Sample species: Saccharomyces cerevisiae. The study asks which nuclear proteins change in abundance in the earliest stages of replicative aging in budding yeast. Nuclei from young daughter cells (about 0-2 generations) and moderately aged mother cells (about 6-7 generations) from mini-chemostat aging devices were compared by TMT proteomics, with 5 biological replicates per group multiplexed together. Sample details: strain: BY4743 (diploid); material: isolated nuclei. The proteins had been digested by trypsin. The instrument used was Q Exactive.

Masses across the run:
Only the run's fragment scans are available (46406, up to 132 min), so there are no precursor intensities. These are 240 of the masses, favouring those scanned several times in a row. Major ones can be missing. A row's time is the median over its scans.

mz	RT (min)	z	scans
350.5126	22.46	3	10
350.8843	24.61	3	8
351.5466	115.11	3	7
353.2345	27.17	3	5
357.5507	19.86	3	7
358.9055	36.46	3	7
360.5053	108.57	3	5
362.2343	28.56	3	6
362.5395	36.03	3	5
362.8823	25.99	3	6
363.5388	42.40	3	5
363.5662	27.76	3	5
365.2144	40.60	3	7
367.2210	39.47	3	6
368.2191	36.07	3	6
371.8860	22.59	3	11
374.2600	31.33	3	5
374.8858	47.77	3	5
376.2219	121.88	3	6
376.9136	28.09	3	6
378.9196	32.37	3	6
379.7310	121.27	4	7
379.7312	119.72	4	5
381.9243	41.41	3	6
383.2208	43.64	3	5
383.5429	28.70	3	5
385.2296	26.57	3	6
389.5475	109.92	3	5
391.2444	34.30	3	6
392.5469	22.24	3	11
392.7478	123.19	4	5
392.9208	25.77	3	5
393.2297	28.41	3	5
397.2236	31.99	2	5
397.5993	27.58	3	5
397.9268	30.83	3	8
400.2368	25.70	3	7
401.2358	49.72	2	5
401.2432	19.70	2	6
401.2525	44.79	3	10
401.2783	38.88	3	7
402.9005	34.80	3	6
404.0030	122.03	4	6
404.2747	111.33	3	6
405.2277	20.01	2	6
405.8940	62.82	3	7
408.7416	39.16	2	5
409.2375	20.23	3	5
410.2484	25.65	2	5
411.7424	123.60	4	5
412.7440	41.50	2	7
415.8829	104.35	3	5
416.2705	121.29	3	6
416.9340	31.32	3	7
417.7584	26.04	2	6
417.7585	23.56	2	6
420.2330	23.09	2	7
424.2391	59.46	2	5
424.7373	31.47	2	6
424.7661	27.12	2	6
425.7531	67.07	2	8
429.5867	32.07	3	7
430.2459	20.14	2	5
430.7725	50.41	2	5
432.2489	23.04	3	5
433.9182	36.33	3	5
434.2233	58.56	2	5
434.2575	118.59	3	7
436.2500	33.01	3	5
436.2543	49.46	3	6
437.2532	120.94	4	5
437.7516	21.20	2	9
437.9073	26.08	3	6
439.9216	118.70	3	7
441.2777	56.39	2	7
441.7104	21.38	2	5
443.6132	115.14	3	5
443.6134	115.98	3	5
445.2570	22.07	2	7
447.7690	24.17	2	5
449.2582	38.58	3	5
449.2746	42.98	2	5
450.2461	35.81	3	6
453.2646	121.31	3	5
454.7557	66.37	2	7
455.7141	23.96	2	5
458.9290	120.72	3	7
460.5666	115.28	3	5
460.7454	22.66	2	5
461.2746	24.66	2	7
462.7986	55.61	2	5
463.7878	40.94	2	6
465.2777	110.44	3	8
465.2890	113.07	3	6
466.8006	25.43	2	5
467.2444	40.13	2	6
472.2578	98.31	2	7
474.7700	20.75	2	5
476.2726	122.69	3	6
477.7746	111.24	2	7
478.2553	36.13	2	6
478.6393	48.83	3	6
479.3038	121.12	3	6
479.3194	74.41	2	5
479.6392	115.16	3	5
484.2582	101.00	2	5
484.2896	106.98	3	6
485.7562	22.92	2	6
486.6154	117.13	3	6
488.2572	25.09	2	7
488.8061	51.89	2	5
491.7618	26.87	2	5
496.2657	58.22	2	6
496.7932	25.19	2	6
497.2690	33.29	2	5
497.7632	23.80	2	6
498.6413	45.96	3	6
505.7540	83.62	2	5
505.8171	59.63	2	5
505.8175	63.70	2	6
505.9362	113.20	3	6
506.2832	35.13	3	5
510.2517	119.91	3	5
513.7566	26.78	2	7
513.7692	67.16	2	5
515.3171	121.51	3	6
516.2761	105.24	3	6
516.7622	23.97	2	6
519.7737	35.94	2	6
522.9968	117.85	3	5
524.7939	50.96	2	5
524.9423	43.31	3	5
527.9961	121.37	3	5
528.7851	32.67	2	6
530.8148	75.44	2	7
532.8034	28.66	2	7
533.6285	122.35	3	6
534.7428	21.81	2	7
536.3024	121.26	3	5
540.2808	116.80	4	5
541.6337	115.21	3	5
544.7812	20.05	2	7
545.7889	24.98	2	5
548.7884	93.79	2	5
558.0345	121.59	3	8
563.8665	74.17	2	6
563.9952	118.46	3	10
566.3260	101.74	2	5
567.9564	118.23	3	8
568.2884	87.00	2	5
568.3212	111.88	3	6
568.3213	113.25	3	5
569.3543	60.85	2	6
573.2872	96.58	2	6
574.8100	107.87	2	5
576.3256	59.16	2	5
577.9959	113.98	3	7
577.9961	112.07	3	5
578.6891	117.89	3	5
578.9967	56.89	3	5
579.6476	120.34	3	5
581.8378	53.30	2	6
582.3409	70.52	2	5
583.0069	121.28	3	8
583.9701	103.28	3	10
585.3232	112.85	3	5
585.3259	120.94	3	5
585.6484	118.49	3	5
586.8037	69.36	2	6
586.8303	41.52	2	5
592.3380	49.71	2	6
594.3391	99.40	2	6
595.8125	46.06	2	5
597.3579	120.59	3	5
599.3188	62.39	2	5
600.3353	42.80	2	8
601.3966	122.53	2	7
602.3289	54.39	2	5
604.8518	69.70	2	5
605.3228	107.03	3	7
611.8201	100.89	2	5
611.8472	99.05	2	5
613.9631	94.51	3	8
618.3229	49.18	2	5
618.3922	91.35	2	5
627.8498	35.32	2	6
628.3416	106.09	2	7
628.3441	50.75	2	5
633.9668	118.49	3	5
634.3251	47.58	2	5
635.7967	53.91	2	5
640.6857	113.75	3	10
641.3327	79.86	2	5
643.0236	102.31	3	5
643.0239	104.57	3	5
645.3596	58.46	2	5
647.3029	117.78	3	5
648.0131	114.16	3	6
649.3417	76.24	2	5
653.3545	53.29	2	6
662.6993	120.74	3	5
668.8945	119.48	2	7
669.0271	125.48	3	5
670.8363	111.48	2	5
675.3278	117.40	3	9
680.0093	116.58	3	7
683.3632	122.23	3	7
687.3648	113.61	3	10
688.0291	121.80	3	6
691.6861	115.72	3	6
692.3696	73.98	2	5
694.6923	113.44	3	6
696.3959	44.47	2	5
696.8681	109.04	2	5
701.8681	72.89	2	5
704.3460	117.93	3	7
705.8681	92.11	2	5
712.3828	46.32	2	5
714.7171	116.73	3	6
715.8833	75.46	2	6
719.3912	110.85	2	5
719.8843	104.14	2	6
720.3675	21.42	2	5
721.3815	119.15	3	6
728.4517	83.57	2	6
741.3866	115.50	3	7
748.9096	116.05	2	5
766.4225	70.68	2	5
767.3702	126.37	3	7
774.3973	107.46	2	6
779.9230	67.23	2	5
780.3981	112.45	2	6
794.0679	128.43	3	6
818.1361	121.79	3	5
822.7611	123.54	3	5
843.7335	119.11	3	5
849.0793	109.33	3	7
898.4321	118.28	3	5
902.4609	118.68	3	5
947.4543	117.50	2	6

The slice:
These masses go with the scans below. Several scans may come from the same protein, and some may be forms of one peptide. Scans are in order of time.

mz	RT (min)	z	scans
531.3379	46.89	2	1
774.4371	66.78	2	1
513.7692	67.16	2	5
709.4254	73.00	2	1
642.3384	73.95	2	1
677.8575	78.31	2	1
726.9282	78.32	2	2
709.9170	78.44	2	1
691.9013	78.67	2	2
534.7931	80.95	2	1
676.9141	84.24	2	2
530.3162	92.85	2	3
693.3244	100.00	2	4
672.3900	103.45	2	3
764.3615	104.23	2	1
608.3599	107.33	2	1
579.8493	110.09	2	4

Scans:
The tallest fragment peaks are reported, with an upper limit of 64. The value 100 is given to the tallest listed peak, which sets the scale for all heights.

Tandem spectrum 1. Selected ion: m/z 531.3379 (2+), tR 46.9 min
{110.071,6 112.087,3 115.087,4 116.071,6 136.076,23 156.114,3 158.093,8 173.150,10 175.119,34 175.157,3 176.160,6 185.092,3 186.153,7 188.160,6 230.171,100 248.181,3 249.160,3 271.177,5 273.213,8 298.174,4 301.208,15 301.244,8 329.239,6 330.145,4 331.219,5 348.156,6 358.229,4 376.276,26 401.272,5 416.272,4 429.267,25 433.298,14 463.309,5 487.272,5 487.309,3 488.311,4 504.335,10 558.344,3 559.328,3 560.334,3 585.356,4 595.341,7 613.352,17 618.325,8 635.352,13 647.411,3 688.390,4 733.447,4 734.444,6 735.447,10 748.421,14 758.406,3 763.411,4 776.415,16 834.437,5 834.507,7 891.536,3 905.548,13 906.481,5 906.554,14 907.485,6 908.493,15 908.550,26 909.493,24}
Potential peptides:
  [TMT6plex]-VSAAAGK[TMT6plex] (0.90)
Source protein: Small ribosomal subunit protein uS17A (RPS11A, P0CX47)
Labelled peaks: y1 at 376.28, y2 at 433.30, y3 at 504.34, y6 at 733.45, b1 at 329.24, b2 at 416.27, b3 at 487.31, b4 at 558.34, a1 at 301.24, intact tag at 230.17

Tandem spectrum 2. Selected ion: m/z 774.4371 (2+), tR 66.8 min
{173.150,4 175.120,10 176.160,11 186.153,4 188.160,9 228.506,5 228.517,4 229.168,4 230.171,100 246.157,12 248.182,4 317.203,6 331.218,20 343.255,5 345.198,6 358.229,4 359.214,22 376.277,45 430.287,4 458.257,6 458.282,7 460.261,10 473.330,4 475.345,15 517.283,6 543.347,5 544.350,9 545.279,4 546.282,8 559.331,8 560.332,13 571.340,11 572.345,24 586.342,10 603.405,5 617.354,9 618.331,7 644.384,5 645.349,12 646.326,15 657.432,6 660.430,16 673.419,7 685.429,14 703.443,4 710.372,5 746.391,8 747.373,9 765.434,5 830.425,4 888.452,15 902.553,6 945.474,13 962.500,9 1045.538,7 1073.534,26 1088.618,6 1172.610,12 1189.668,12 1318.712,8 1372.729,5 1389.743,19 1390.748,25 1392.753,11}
Potential peptides:
  [TMT6plex]-ETGEELGQVK[TMT6plex] (0.99)
Source protein: Vacuolar serine-type carboxypeptidase ATG42 (ATG42, P38109)
Labelled peaks: y1 at 376.28, y2 at 475.35, y3 at 603.41, y4 at 660.43, y6 at 902.55, y8 at 1088.62, y9 at 1189.67, b1 at 359.21, b2 at 460.26, b3 at 517.28, b4 at 646.33, b6 at 888.45, b7 at 945.47, b8 at 1073.53, b9 at 1172.61, a1 at 331.22, a4 at 618.33, a8 at 1045.54, prec-H2O(2+) at 765.43, intact tag at 230.17

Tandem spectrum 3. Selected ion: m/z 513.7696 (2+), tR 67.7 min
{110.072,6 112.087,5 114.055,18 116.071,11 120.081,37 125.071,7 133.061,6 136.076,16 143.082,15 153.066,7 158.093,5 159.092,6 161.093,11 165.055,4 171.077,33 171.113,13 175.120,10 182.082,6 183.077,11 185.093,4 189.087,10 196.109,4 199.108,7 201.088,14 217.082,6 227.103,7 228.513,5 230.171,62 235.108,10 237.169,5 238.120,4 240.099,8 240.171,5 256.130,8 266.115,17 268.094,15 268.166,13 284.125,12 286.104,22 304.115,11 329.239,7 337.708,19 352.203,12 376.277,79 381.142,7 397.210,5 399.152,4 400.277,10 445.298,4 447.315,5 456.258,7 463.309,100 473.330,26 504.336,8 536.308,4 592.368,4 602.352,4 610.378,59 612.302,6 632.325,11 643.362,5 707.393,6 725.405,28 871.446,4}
Potential peptides:
  [Acetyl]-ASTDFSK[TMT6plex] (0.99)
Source protein: Elongation factor 1-beta (EFB1, P32471)
Labelled peaks: y1 at 376.28, y2 at 463.31, y3 at 610.38, y4 at 725.41, b1 at 114.06, b2 at 201.09, y2-H2O at 445.30, y3-H2O at 592.37, y4-H2O at 707.39, b2-H2O at 183.08, b3-H2O at 284.13, b4-H2O at 399.15, internal ST-CO at 161.09, internal ST-H2O at 171.08, internal ST at 189.09, internal TD at 217.08, internal FS at 235.11, internal STD-H2O at 286.10, internal STD at 304.12, imm(F) at 120.08, intact tag at 230.17

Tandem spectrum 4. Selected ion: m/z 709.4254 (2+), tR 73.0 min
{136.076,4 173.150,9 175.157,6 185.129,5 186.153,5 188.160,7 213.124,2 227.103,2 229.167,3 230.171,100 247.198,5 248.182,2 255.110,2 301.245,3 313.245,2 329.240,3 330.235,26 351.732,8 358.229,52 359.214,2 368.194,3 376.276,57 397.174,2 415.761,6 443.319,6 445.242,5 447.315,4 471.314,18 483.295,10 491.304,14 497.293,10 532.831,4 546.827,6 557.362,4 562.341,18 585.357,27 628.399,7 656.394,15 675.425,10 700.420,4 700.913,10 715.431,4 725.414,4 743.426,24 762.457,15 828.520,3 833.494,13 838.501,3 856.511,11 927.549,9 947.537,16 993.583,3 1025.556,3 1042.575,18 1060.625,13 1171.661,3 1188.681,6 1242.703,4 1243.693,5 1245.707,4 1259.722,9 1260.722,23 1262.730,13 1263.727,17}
Potential peptides:
  [TMT6plex]-QLNASLADK[TMT6plex] (0.99)
Source protein: Elongation factor 1-beta (EFB1, P32471)
Labelled peaks: y1 at 376.28, y2 at 491.30, y3 at 562.34, y4 at 675.43, y5 at 762.46, y6 at 833.49, y7 at 947.54, y8 at 1060.63, b1 at 358.23, b2 at 471.31, b3 at 585.36, b4 at 656.39, b5 at 743.43, b6 at 856.51, b7 at 927.55, b8 at 1042.58, b5-H2O at 725.41, b6-H2O at 838.50, b8-NH3 at 1025.56, a1 at 330.24, a2 at 443.32, a3 at 557.36, a4 at 628.40, a5 at 715.43, a6 at 828.52, prec-H2O(2+) at 700.42, prec-NH3(2+) at 700.91, internal LA at 185.13, intact tag at 230.17

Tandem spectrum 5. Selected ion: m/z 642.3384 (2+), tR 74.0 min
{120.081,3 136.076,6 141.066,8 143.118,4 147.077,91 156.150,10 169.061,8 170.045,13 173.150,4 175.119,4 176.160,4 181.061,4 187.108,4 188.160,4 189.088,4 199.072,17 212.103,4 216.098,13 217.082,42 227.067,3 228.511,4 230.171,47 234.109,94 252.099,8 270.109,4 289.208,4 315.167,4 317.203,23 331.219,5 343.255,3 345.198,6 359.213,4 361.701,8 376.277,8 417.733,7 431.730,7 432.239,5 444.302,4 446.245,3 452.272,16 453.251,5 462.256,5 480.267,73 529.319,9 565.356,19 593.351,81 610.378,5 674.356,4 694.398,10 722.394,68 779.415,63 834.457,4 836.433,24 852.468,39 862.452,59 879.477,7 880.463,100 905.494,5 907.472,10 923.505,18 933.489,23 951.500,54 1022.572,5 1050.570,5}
Potential peptides:
  [TMT6plex]-SYIEGTAVSQ (0.99)
Source protein: Elongation factor 1-beta (EFB1, P32471)
Labelled peaks: y1 at 147.08, y2 at 234.11, b1 at 317.20, b2 at 480.27, b3 at 593.35, b4 at 722.39, b5 at 779.42, b6 at 880.46, b7 at 951.50, b8 at 1050.57, y2-H2O at 216.10, y2-NH3 at 217.08, y3-H2O at 315.17, b2-H2O at 462.26, b6-H2O at 862.45, b7-H2O at 933.49, a1 at 289.21, a2 at 452.27, a3 at 565.36, a4 at 694.40, a6 at 852.47, a7 at 923.51, a8 at 1022.57, internal VS at 187.11, imm(Y) at 136.08, intact tag at 230.17

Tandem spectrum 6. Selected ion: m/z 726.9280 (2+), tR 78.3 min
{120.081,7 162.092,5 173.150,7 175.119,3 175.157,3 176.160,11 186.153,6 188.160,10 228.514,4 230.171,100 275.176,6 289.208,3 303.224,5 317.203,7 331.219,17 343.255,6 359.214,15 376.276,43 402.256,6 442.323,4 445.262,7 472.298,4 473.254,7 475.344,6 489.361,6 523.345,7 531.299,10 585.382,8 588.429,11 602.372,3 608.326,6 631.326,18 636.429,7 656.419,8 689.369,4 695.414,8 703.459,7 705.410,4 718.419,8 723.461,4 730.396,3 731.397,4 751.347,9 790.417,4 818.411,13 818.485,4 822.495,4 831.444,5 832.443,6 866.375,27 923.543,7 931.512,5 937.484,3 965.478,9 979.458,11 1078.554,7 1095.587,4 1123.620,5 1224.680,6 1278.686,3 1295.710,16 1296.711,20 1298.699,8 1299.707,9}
Potential peptides:
  [TMT6plex]-SQADVTVFK[TMT6plex] (0.99)
Source protein: Elongation factor 1-beta (EFB1, P32471)
Labelled peaks: y1 at 376.28, y2 at 523.35, y4 at 723.46, b1 at 317.20, b2 at 445.26, b4 at 631.33, b5 at 730.40, b6 at 831.44, a1 at 289.21, prec-NH3(2+) at 718.42, imm(F) at 120.08, intact tag at 230.17

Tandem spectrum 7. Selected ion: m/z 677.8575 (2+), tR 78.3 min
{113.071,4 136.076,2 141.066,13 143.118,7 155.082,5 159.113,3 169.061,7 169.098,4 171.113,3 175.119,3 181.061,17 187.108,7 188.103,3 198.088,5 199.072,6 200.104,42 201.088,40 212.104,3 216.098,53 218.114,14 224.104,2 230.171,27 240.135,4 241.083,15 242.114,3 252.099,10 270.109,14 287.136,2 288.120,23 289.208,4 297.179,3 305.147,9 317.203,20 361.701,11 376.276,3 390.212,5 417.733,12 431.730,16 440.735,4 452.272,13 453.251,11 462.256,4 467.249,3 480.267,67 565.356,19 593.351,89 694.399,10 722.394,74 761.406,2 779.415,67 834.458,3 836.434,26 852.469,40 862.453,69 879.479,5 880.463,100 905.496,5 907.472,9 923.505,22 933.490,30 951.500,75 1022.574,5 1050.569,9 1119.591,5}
Relative to scan 5, this peptide measures about 71.04 Da heavier. Shared peaks include that scan's b1, b2, b3, b4, b5, b6, b7 and b8. Shifted by that mass: scan 5's y1 to 218.11 (y2 here), y2 to 305.15 (y3 here).
Potential peptides:
  [TMT6plex]-SYIEGTAVSQA (0.99)
Source protein: Elongation factor 1-beta (EFB1, P32471)
Labelled peaks: y2 at 218.11, y3 at 305.15, b1 at 317.20, b2 at 480.27, b3 at 593.35, b4 at 722.39, b5 at 779.42, b6 at 880.46, b7 at 951.50, b8 at 1050.57, y2-H2O at 200.10, y2-NH3 at 201.09, y3-H2O at 287.14, y3-NH3 at 288.12, b2-H2O at 462.26, b5-H2O at 761.41, b6-H2O at 862.45, b7-H2O at 933.49, b9-H2O at 1119.59, a1 at 289.21, a2 at 452.27, a3 at 565.36, a4 at 694.40, a6 at 852.47, a7 at 923.51, a8 at 1022.57, internal AV-CO at 143.12, internal VS-CO at 159.11, internal VS-H2O at 169.10, internal AV at 171.11, internal VS at 187.11, internal SQ-CO at 188.10, internal SQ-H2O at 198.09, internal SQ at 216.10, imm(Y) at 136.08, intact tag at 230.17

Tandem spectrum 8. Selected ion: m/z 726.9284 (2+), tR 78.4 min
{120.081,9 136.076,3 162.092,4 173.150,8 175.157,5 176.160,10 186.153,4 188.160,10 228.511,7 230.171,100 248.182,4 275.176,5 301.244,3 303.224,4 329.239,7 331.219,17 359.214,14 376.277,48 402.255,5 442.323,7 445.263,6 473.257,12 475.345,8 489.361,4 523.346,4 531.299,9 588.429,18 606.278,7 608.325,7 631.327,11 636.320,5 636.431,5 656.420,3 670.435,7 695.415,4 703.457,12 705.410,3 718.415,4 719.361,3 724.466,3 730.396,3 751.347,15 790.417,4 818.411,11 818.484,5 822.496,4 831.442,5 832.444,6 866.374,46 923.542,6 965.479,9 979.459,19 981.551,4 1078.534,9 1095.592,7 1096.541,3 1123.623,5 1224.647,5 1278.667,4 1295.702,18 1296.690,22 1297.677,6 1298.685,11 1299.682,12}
The same precursor as scan 6 and at about the same time. Shared peaks include that scan's b2, b4, b5, b6, y1 and y2.
Potential peptides:
  [TMT6plex]-SQADVTVFK[TMT6plex] (0.80)
Source protein: Elongation factor 1-beta (EFB1, P32471), if the peptide is right
Labelled peaks: y1 at 376.28, y2 at 523.35, b2 at 445.26, b4 at 631.33, b5 at 730.40, b6 at 831.44, prec-NH3(2+) at 718.42, imm(F) at 120.08, intact tag at 230.17

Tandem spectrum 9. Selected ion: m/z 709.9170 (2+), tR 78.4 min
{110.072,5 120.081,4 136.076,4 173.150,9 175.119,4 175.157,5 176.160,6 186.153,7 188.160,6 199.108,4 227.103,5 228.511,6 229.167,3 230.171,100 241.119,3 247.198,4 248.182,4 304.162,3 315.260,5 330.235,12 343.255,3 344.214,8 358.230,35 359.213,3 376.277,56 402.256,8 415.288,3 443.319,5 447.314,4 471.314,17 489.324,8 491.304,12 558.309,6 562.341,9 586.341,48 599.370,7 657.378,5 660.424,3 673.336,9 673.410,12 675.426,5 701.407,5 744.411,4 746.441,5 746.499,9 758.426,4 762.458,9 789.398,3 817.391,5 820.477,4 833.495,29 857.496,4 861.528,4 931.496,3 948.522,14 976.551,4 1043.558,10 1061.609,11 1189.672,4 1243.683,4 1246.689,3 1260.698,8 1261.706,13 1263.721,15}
Against scan 4, the neutral mass is about 0.98 Da heavier. The peaks in common include that scan's b1, b2, y1, y2, y3, y4, y5 and y6. Shifted by that mass: that scan's b3 to 586.34, b4 to 657.38, b5 to 744.41, b6 to 857.50, b8 to 1043.56.
Potential peptides:
  [TMT6plex]-QLN[Deamidated]ASLADK[TMT6plex] (0.99)
Source protein: Elongation factor 1-beta (EFB1, P32471)
Labelled peaks: y1 at 376.28, y2 at 491.30, y3 at 562.34, y4 at 675.43, y5 at 762.46, y6 at 833.50, y7 at 948.52, y8 at 1061.61, b1 at 358.23, b2 at 471.31, b3 at 586.34, b4 at 657.38, b5 at 744.41, b6 at 857.50, b8 at 1043.56, y7-NH3 at 931.50, a1 at 330.24, a2 at 443.32, prec-NH3(2+) at 701.41, intact tag at 230.17

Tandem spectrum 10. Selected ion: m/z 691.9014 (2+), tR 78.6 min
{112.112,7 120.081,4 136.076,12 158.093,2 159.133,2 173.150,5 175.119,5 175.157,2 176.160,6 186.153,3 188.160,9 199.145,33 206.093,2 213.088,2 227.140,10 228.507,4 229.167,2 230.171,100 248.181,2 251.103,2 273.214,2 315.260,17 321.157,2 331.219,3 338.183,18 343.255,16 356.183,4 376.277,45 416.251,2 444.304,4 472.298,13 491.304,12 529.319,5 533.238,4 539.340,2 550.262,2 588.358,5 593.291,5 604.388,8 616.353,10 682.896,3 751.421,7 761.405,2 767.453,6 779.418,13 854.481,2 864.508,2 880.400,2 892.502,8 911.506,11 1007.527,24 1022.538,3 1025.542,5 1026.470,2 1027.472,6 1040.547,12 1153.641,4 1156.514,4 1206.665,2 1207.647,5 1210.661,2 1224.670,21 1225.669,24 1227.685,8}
Potential peptides:
  [TMT6plex]-IEGSYIDK[TMT6plex] (0.99)
Source protein: Small ribosomal subunit protein uS17A (RPS11A, P0CX47)
Labelled peaks: y1 at 376.28, y2 at 491.30, y3 at 604.39, y4 at 767.45, y5 at 854.48, y6 at 911.51, y7 at 1040.55, b1 at 343.26, b2 at 472.30, b3 at 529.32, b4 at 616.35, b5 at 779.42, b6 at 892.50, b7 at 1007.53, y7-H2O at 1022.54, b5-H2O at 761.41, a1 at 315.26, a2 at 444.30, a4 at 588.36, a5 at 751.42, a6 at 864.51, prec-H2O(2+) at 682.90, imm(Y) at 136.08, intact tag at 230.17

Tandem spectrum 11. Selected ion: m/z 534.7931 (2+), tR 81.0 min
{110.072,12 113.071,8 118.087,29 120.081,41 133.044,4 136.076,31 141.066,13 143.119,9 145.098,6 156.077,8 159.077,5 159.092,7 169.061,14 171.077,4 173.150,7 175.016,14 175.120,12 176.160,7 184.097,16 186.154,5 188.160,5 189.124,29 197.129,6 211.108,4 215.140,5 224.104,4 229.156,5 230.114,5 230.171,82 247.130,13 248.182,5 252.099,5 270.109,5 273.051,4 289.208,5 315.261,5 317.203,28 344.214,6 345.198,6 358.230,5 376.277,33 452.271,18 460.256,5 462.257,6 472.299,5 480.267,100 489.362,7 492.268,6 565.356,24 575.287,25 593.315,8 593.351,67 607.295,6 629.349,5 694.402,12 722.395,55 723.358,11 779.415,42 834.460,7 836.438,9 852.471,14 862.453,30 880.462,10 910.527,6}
Against scan 5, the neutral mass is about 215.09 Da lighter. Shared peaks include scan 5's b1, b2, b3, b4, b5 and b6.
Potential peptides:
  [TMT6plex]-SYIEGTAV (0.99)
Source protein: Elongation factor 1-beta (EFB1, P32471)
Labelled peaks: y1 at 118.09, y2 at 189.12, b1 at 317.20, b2 at 480.27, b3 at 593.35, b4 at 722.40, b5 at 779.42, b6 at 880.46, b2-H2O at 462.26, b6-H2O at 862.45, a1 at 289.21, a2 at 452.27, a3 at 565.36, a4 at 694.40, a6 at 852.47, internal GT-H2O at 141.07, internal GT at 159.08, internal GTA at 230.11, imm(Y) at 136.08, intact tag at 230.17

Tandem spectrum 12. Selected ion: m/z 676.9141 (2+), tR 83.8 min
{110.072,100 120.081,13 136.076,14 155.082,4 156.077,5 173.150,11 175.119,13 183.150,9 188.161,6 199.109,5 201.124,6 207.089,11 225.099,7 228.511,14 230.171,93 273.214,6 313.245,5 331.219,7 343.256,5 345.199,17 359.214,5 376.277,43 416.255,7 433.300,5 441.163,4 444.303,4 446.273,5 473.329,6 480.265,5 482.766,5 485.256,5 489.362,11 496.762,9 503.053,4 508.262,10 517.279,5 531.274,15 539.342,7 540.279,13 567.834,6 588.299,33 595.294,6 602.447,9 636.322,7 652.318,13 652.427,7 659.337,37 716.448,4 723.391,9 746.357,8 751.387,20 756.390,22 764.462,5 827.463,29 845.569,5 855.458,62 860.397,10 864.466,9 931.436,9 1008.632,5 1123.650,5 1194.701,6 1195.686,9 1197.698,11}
Potential peptides:
  [TMT6plex]-DYSGVIIK[TMT6plex] (0.99)
Source protein: Protein YIM1 (YIM1, P28625)
Labelled peaks: y1 at 376.28, y2 at 489.36, y3 at 602.45, y6 at 845.57, y7 at 1008.63, b1 at 345.20, b2 at 508.26, b3 at 595.29, b4 at 652.32, b5 at 751.39, b6 at 864.47, a2 at 480.27, a5 at 723.39, imm(Y) at 136.08, intact tag at 230.17

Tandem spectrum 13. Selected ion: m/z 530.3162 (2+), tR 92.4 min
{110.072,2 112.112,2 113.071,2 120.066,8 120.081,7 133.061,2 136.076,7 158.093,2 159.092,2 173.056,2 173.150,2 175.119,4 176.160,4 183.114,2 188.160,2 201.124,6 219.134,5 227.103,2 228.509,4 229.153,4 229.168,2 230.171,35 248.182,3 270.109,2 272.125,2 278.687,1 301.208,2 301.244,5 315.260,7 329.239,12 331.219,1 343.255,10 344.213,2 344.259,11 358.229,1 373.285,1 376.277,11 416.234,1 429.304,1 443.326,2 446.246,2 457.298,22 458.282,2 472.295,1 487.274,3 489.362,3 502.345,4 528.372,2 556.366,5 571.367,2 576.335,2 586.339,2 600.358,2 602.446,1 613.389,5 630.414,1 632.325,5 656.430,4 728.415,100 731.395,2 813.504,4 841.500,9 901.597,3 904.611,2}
Potential peptides:
  [TMT6plex]-VQVGDIVT (0.99)
Source protein: Small ribosomal subunit protein uS17A (RPS11A, P0CX47)
Labelled peaks: y1 at 120.07, y2 at 219.13, y7 at 731.40, b1 at 329.24, b2 at 457.30, b3 at 556.37, b4 at 613.39, b5 at 728.42, b6 at 841.50, y2-H2O at 201.12, a1 at 301.24, a2 at 429.30, a3 at 528.37, a6 at 813.50, internal GD at 173.06, internal VGD at 272.13, intact tag at 230.17

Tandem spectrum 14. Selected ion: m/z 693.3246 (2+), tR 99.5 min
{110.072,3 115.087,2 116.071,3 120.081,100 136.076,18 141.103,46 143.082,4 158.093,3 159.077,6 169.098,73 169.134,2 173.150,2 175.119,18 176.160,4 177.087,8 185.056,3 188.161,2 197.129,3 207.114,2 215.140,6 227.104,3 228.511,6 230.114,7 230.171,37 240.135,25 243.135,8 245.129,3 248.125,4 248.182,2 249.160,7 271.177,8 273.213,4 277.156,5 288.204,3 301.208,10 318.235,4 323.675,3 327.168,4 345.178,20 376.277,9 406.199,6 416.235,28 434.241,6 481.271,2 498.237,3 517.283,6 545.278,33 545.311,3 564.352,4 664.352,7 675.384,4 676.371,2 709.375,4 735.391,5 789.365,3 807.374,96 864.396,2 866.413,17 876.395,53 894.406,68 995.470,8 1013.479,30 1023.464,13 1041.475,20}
Potential peptides:
  [TMT6plex]-ADEFDSFPAAS (0.99)
Source protein: Elongation factor 1-beta (EFB1, P32471)
Labelled peaks: y2 at 177.09, y3 at 248.13, y4 at 345.18, b1 at 301.21, b2 at 416.24, b3 at 545.28, b5 at 807.37, b6 at 894.41, b7 at 1041.48, y2-H2O at 159.08, y3-H2O at 230.11, y4-H2O at 327.17, b5-H2O at 789.37, b6-H2O at 876.40, b7-H2O at 1023.46, a1 at 273.21, a3 at 517.28, a6 at 866.41, a7 at 1013.48, internal AA-CO at 115.09, internal PA-CO at 141.10, internal AA at 143.08, internal PA at 169.10, internal PAA at 240.14, internal FP at 245.13, imm(F) at 120.08, intact tag at 230.17

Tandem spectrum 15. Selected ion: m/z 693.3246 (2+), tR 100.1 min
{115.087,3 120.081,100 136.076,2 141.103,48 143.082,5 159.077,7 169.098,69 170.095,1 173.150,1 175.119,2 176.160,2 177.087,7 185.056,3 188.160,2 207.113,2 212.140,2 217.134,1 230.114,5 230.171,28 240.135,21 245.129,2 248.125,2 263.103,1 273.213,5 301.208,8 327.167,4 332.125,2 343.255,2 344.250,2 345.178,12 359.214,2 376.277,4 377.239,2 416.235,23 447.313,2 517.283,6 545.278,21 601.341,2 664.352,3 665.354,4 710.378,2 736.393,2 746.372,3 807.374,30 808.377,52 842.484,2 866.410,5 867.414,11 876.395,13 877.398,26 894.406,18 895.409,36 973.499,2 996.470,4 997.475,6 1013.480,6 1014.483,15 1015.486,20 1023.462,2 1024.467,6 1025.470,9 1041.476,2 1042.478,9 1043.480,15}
The same precursor as scan 14. Shared peaks include scan 14's b2, b3, b5, b6, b7, y2, y3 and y4.
Potential peptides:
  [TMT6plex]-ADEFDSFPAAS (0.99)
Source protein: Elongation factor 1-beta (EFB1, P32471)
Labelled peaks: y2 at 177.09, y3 at 248.13, y4 at 345.18, b1 at 301.21, b2 at 416.24, b3 at 545.28, b5 at 807.37, b6 at 894.41, b7 at 1041.48, y2-H2O at 159.08, y3-H2O at 230.11, y4-H2O at 327.17, b6-H2O at 876.40, b7-H2O at 1023.46, a1 at 273.21, a3 at 517.28, a6 at 866.41, a7 at 1013.48, internal PAA at 240.14, imm(F) at 120.08, intact tag at 230.17

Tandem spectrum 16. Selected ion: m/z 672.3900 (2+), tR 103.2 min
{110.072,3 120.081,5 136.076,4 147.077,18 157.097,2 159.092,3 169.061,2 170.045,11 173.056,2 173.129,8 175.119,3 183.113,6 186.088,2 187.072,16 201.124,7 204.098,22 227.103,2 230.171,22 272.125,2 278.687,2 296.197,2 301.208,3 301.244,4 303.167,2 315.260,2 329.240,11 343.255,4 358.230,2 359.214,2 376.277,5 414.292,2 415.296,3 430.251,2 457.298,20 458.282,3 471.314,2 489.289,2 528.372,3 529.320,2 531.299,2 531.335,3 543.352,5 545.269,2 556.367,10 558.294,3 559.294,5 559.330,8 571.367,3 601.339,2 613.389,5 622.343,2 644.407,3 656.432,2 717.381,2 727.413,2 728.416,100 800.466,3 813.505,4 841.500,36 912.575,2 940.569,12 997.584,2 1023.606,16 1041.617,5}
Against scan 13, the neutral mass is about 284.15 Da heavier. Shared peaks include that scan's b1, b2, b3, b4, b5 and b6.
Potential peptides:
  [TMT6plex]-VQVGDIVTVGQ (0.99)
Source protein: Small ribosomal subunit protein uS17A (RPS11A, P0CX47)
Labelled peaks: y1 at 147.08, y2 at 204.10, y3 at 303.17, b1 at 329.24, b2 at 457.30, b3 at 556.37, b4 at 613.39, b5 at 728.42, b6 at 841.50, b7 at 940.57, b8 at 1041.62, y2-H2O at 186.09, y2-NH3 at 187.07, b8-H2O at 1023.61, a1 at 301.24, a3 at 528.37, a6 at 813.51, a7 at 912.58, internal VG at 157.10, internal GD at 173.06, internal VT-CO at 173.13, internal VT-H2O at 183.11, internal VT at 201.12, internal VGD at 272.13, intact tag at 230.17

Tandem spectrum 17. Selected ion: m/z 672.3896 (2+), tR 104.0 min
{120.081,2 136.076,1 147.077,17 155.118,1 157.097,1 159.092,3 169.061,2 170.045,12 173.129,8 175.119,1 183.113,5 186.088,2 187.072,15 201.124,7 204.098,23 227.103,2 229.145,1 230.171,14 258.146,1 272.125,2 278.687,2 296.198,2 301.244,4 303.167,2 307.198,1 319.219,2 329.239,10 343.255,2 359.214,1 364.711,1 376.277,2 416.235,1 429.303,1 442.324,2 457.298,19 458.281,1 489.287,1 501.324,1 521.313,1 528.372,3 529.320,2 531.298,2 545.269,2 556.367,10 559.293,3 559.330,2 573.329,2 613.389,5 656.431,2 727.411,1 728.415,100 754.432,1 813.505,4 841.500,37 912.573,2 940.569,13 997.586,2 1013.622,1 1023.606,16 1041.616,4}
Same precursor as scan 16. Recurring here: scan 16's b4, b5, b6, b7, b8, y1, y2 and y3.
Potential peptides:
  [TMT6plex]-VQVGDIVTVGQ (0.99)
Source protein: Small ribosomal subunit protein uS17A (RPS11A, P0CX47)
Labelled peaks: y1 at 147.08, y2 at 204.10, y3 at 303.17, b1 at 329.24, b2 at 457.30, b3 at 556.37, b4 at 613.39, b5 at 728.42, b6 at 841.50, b7 at 940.57, b8 at 1041.62, y2-H2O at 186.09, y2-NH3 at 187.07, b8-H2O at 1023.61, a1 at 301.24, a2 at 429.30, a3 at 528.37, a6 at 813.51, a7 at 912.57, a8 at 1013.62, internal VG at 157.10, internal VT-CO at 173.13, internal VT-H2O at 183.11, internal VT at 201.12, internal TVG at 258.15, internal VGD at 272.13, intact tag at 230.17

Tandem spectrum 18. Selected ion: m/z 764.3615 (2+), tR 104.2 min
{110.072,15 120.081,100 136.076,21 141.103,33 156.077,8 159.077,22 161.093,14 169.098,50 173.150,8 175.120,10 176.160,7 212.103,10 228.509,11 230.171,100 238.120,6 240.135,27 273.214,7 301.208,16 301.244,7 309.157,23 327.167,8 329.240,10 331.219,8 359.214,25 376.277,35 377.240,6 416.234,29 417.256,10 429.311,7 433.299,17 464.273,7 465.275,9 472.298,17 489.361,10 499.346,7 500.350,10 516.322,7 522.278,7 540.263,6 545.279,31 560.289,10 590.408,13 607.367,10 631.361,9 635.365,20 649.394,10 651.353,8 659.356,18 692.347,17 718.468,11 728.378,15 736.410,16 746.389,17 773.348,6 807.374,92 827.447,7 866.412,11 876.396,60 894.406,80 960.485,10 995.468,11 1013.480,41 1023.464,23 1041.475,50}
Against scan 14, the neutral mass is about 142.07 Da heavier. The peaks in common include that scan's b1, b2, b3, b5, b6 and b7.
Potential peptides:
  [TMT6plex]-ADEFDSFPAASAA (0.99)
Source protein: Elongation factor 1-beta (EFB1, P32471)
Labelled peaks: y2 at 161.09, b1 at 301.21, b2 at 416.23, b3 at 545.28, b4 at 692.35, b5 at 807.37, b6 at 894.41, b7 at 1041.48, b6-H2O at 876.40, b7-H2O at 1023.46, a1 at 273.21, a6 at 866.41, a7 at 1013.48, internal PAA at 240.14, internal PAAS at 327.17, imm(F) at 120.08, intact tag at 230.17

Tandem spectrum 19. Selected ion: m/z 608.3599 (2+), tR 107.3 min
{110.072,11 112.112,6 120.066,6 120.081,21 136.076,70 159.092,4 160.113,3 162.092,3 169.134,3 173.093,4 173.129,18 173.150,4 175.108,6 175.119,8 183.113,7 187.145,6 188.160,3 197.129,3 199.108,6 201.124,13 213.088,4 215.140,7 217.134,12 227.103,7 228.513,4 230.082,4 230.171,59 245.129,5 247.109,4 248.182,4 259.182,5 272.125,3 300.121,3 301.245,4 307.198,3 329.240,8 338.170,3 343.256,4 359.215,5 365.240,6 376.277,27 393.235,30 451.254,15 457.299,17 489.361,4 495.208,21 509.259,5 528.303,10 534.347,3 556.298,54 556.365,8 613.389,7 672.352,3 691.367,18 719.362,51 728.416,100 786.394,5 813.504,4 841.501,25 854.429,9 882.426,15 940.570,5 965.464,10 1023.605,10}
Against scan 17, the neutral mass is about 128.06 Da lighter. Shared peaks include scan 17's b1, b2, b3, b4, b5, b6 and b7. Shifted by that mass: that scan's y3 to 175.11 (y2 here).
Potential peptides:
  [TMT6plex]-VQVGDIVTVG (0.99)
Source protein: Small ribosomal subunit protein uS17A (RPS11A, P0CX47)
Labelled peaks: y2 at 175.11, b1 at 329.24, b2 at 457.30, b3 at 556.37, b4 at 613.39, b5 at 728.42, b6 at 841.50, b7 at 940.57, b8-H2O at 1023.61, a1 at 301.25, a6 at 813.50, internal VGD at 272.13, intact tag at 230.17

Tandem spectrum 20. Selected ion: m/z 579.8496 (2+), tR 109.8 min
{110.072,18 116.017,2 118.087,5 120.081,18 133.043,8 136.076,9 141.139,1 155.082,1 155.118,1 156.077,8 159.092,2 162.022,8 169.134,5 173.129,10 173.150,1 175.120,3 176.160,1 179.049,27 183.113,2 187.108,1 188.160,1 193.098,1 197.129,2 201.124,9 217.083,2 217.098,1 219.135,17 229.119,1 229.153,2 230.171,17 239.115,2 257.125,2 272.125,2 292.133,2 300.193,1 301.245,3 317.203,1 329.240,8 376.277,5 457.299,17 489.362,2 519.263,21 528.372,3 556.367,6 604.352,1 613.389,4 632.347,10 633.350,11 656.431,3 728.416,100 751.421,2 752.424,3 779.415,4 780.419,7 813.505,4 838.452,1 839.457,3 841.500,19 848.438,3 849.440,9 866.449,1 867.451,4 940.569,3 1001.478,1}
Against scan 19, the neutral mass is about 57.02 Da lighter. Shared peaks include scan 19's b1, b2, b3, b4, b5, b6 and b7. Shifted by that mass: that scan's y2 to 118.09 (y1 here).
Potential peptides:
  [TMT6plex]-VQVGDIVTV (0.99)
Source protein: Small ribosomal subunit protein uS17A (RPS11A, P0CX47)
Labelled peaks: y1 at 118.09, y2 at 219.14, b1 at 329.24, b2 at 457.30, b3 at 556.37, b4 at 613.39, b5 at 728.42, b6 at 841.50, b7 at 940.57, y2-H2O at 201.12, y3-H2O at 300.19, a1 at 301.25, a3 at 528.37, a6 at 813.51, internal DI at 229.12, internal VGD at 272.13, intact tag at 230.17

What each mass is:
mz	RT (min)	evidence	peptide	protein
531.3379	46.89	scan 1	[TMT6plex]-VSAAAGK[TMT6plex]	RPS11A
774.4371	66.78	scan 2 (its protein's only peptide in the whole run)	[TMT6plex]-ETGEELGQVK[TMT6plex]	ATG42 (rests on one peptide)
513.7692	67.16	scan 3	[Acetyl]-ASTDFSK[TMT6plex]	EFB1
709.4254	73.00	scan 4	[TMT6plex]-QLNASLADK[TMT6plex]	EFB1
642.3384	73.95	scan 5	[TMT6plex]-SYIEGTAVSQ	EFB1
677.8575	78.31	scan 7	[TMT6plex]-SYIEGTAVSQA	EFB1
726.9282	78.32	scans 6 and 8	[TMT6plex]-SQADVTVFK[TMT6plex]	EFB1
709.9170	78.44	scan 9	[TMT6plex]-QLN[Deamidated]ASLADK[TMT6plex]	EFB1
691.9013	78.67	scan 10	[TMT6plex]-IEGSYIDK[TMT6plex]	RPS11A
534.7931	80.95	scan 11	[TMT6plex]-SYIEGTAV	EFB1
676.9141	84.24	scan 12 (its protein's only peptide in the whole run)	[TMT6plex]-DYSGVIIK[TMT6plex]	YIM1 (rests on one peptide)
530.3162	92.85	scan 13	[TMT6plex]-VQVGDIVT	RPS11A
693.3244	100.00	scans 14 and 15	[TMT6plex]-ADEFDSFPAAS	EFB1
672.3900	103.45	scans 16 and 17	[TMT6plex]-VQVGDIVTVGQ	RPS11A
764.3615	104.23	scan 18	[TMT6plex]-ADEFDSFPAASAA	EFB1
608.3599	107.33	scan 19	[TMT6plex]-VQVGDIVTVG	RPS11A
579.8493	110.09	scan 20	[TMT6plex]-VQVGDIVTV	RPS11A

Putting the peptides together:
- Scans 1, 10, 13, 16, 17, 19 and 20: 6 peptides of Small ribosomal subunit protein uS17A (RPS11A, P0CX47). These scans cover residues 49-56, 117-127 and 142-148 of its 156 residues.
- Scans 3, 4, 5, 6, 7, 9, 11, 14, 15 and 18: 8 peptides of Elongation factor 1-beta (EFB1, P32471). These scans cover residues 2-8, 14-39 and 59-71 of its 206 residues. Scan 8 may belong here too.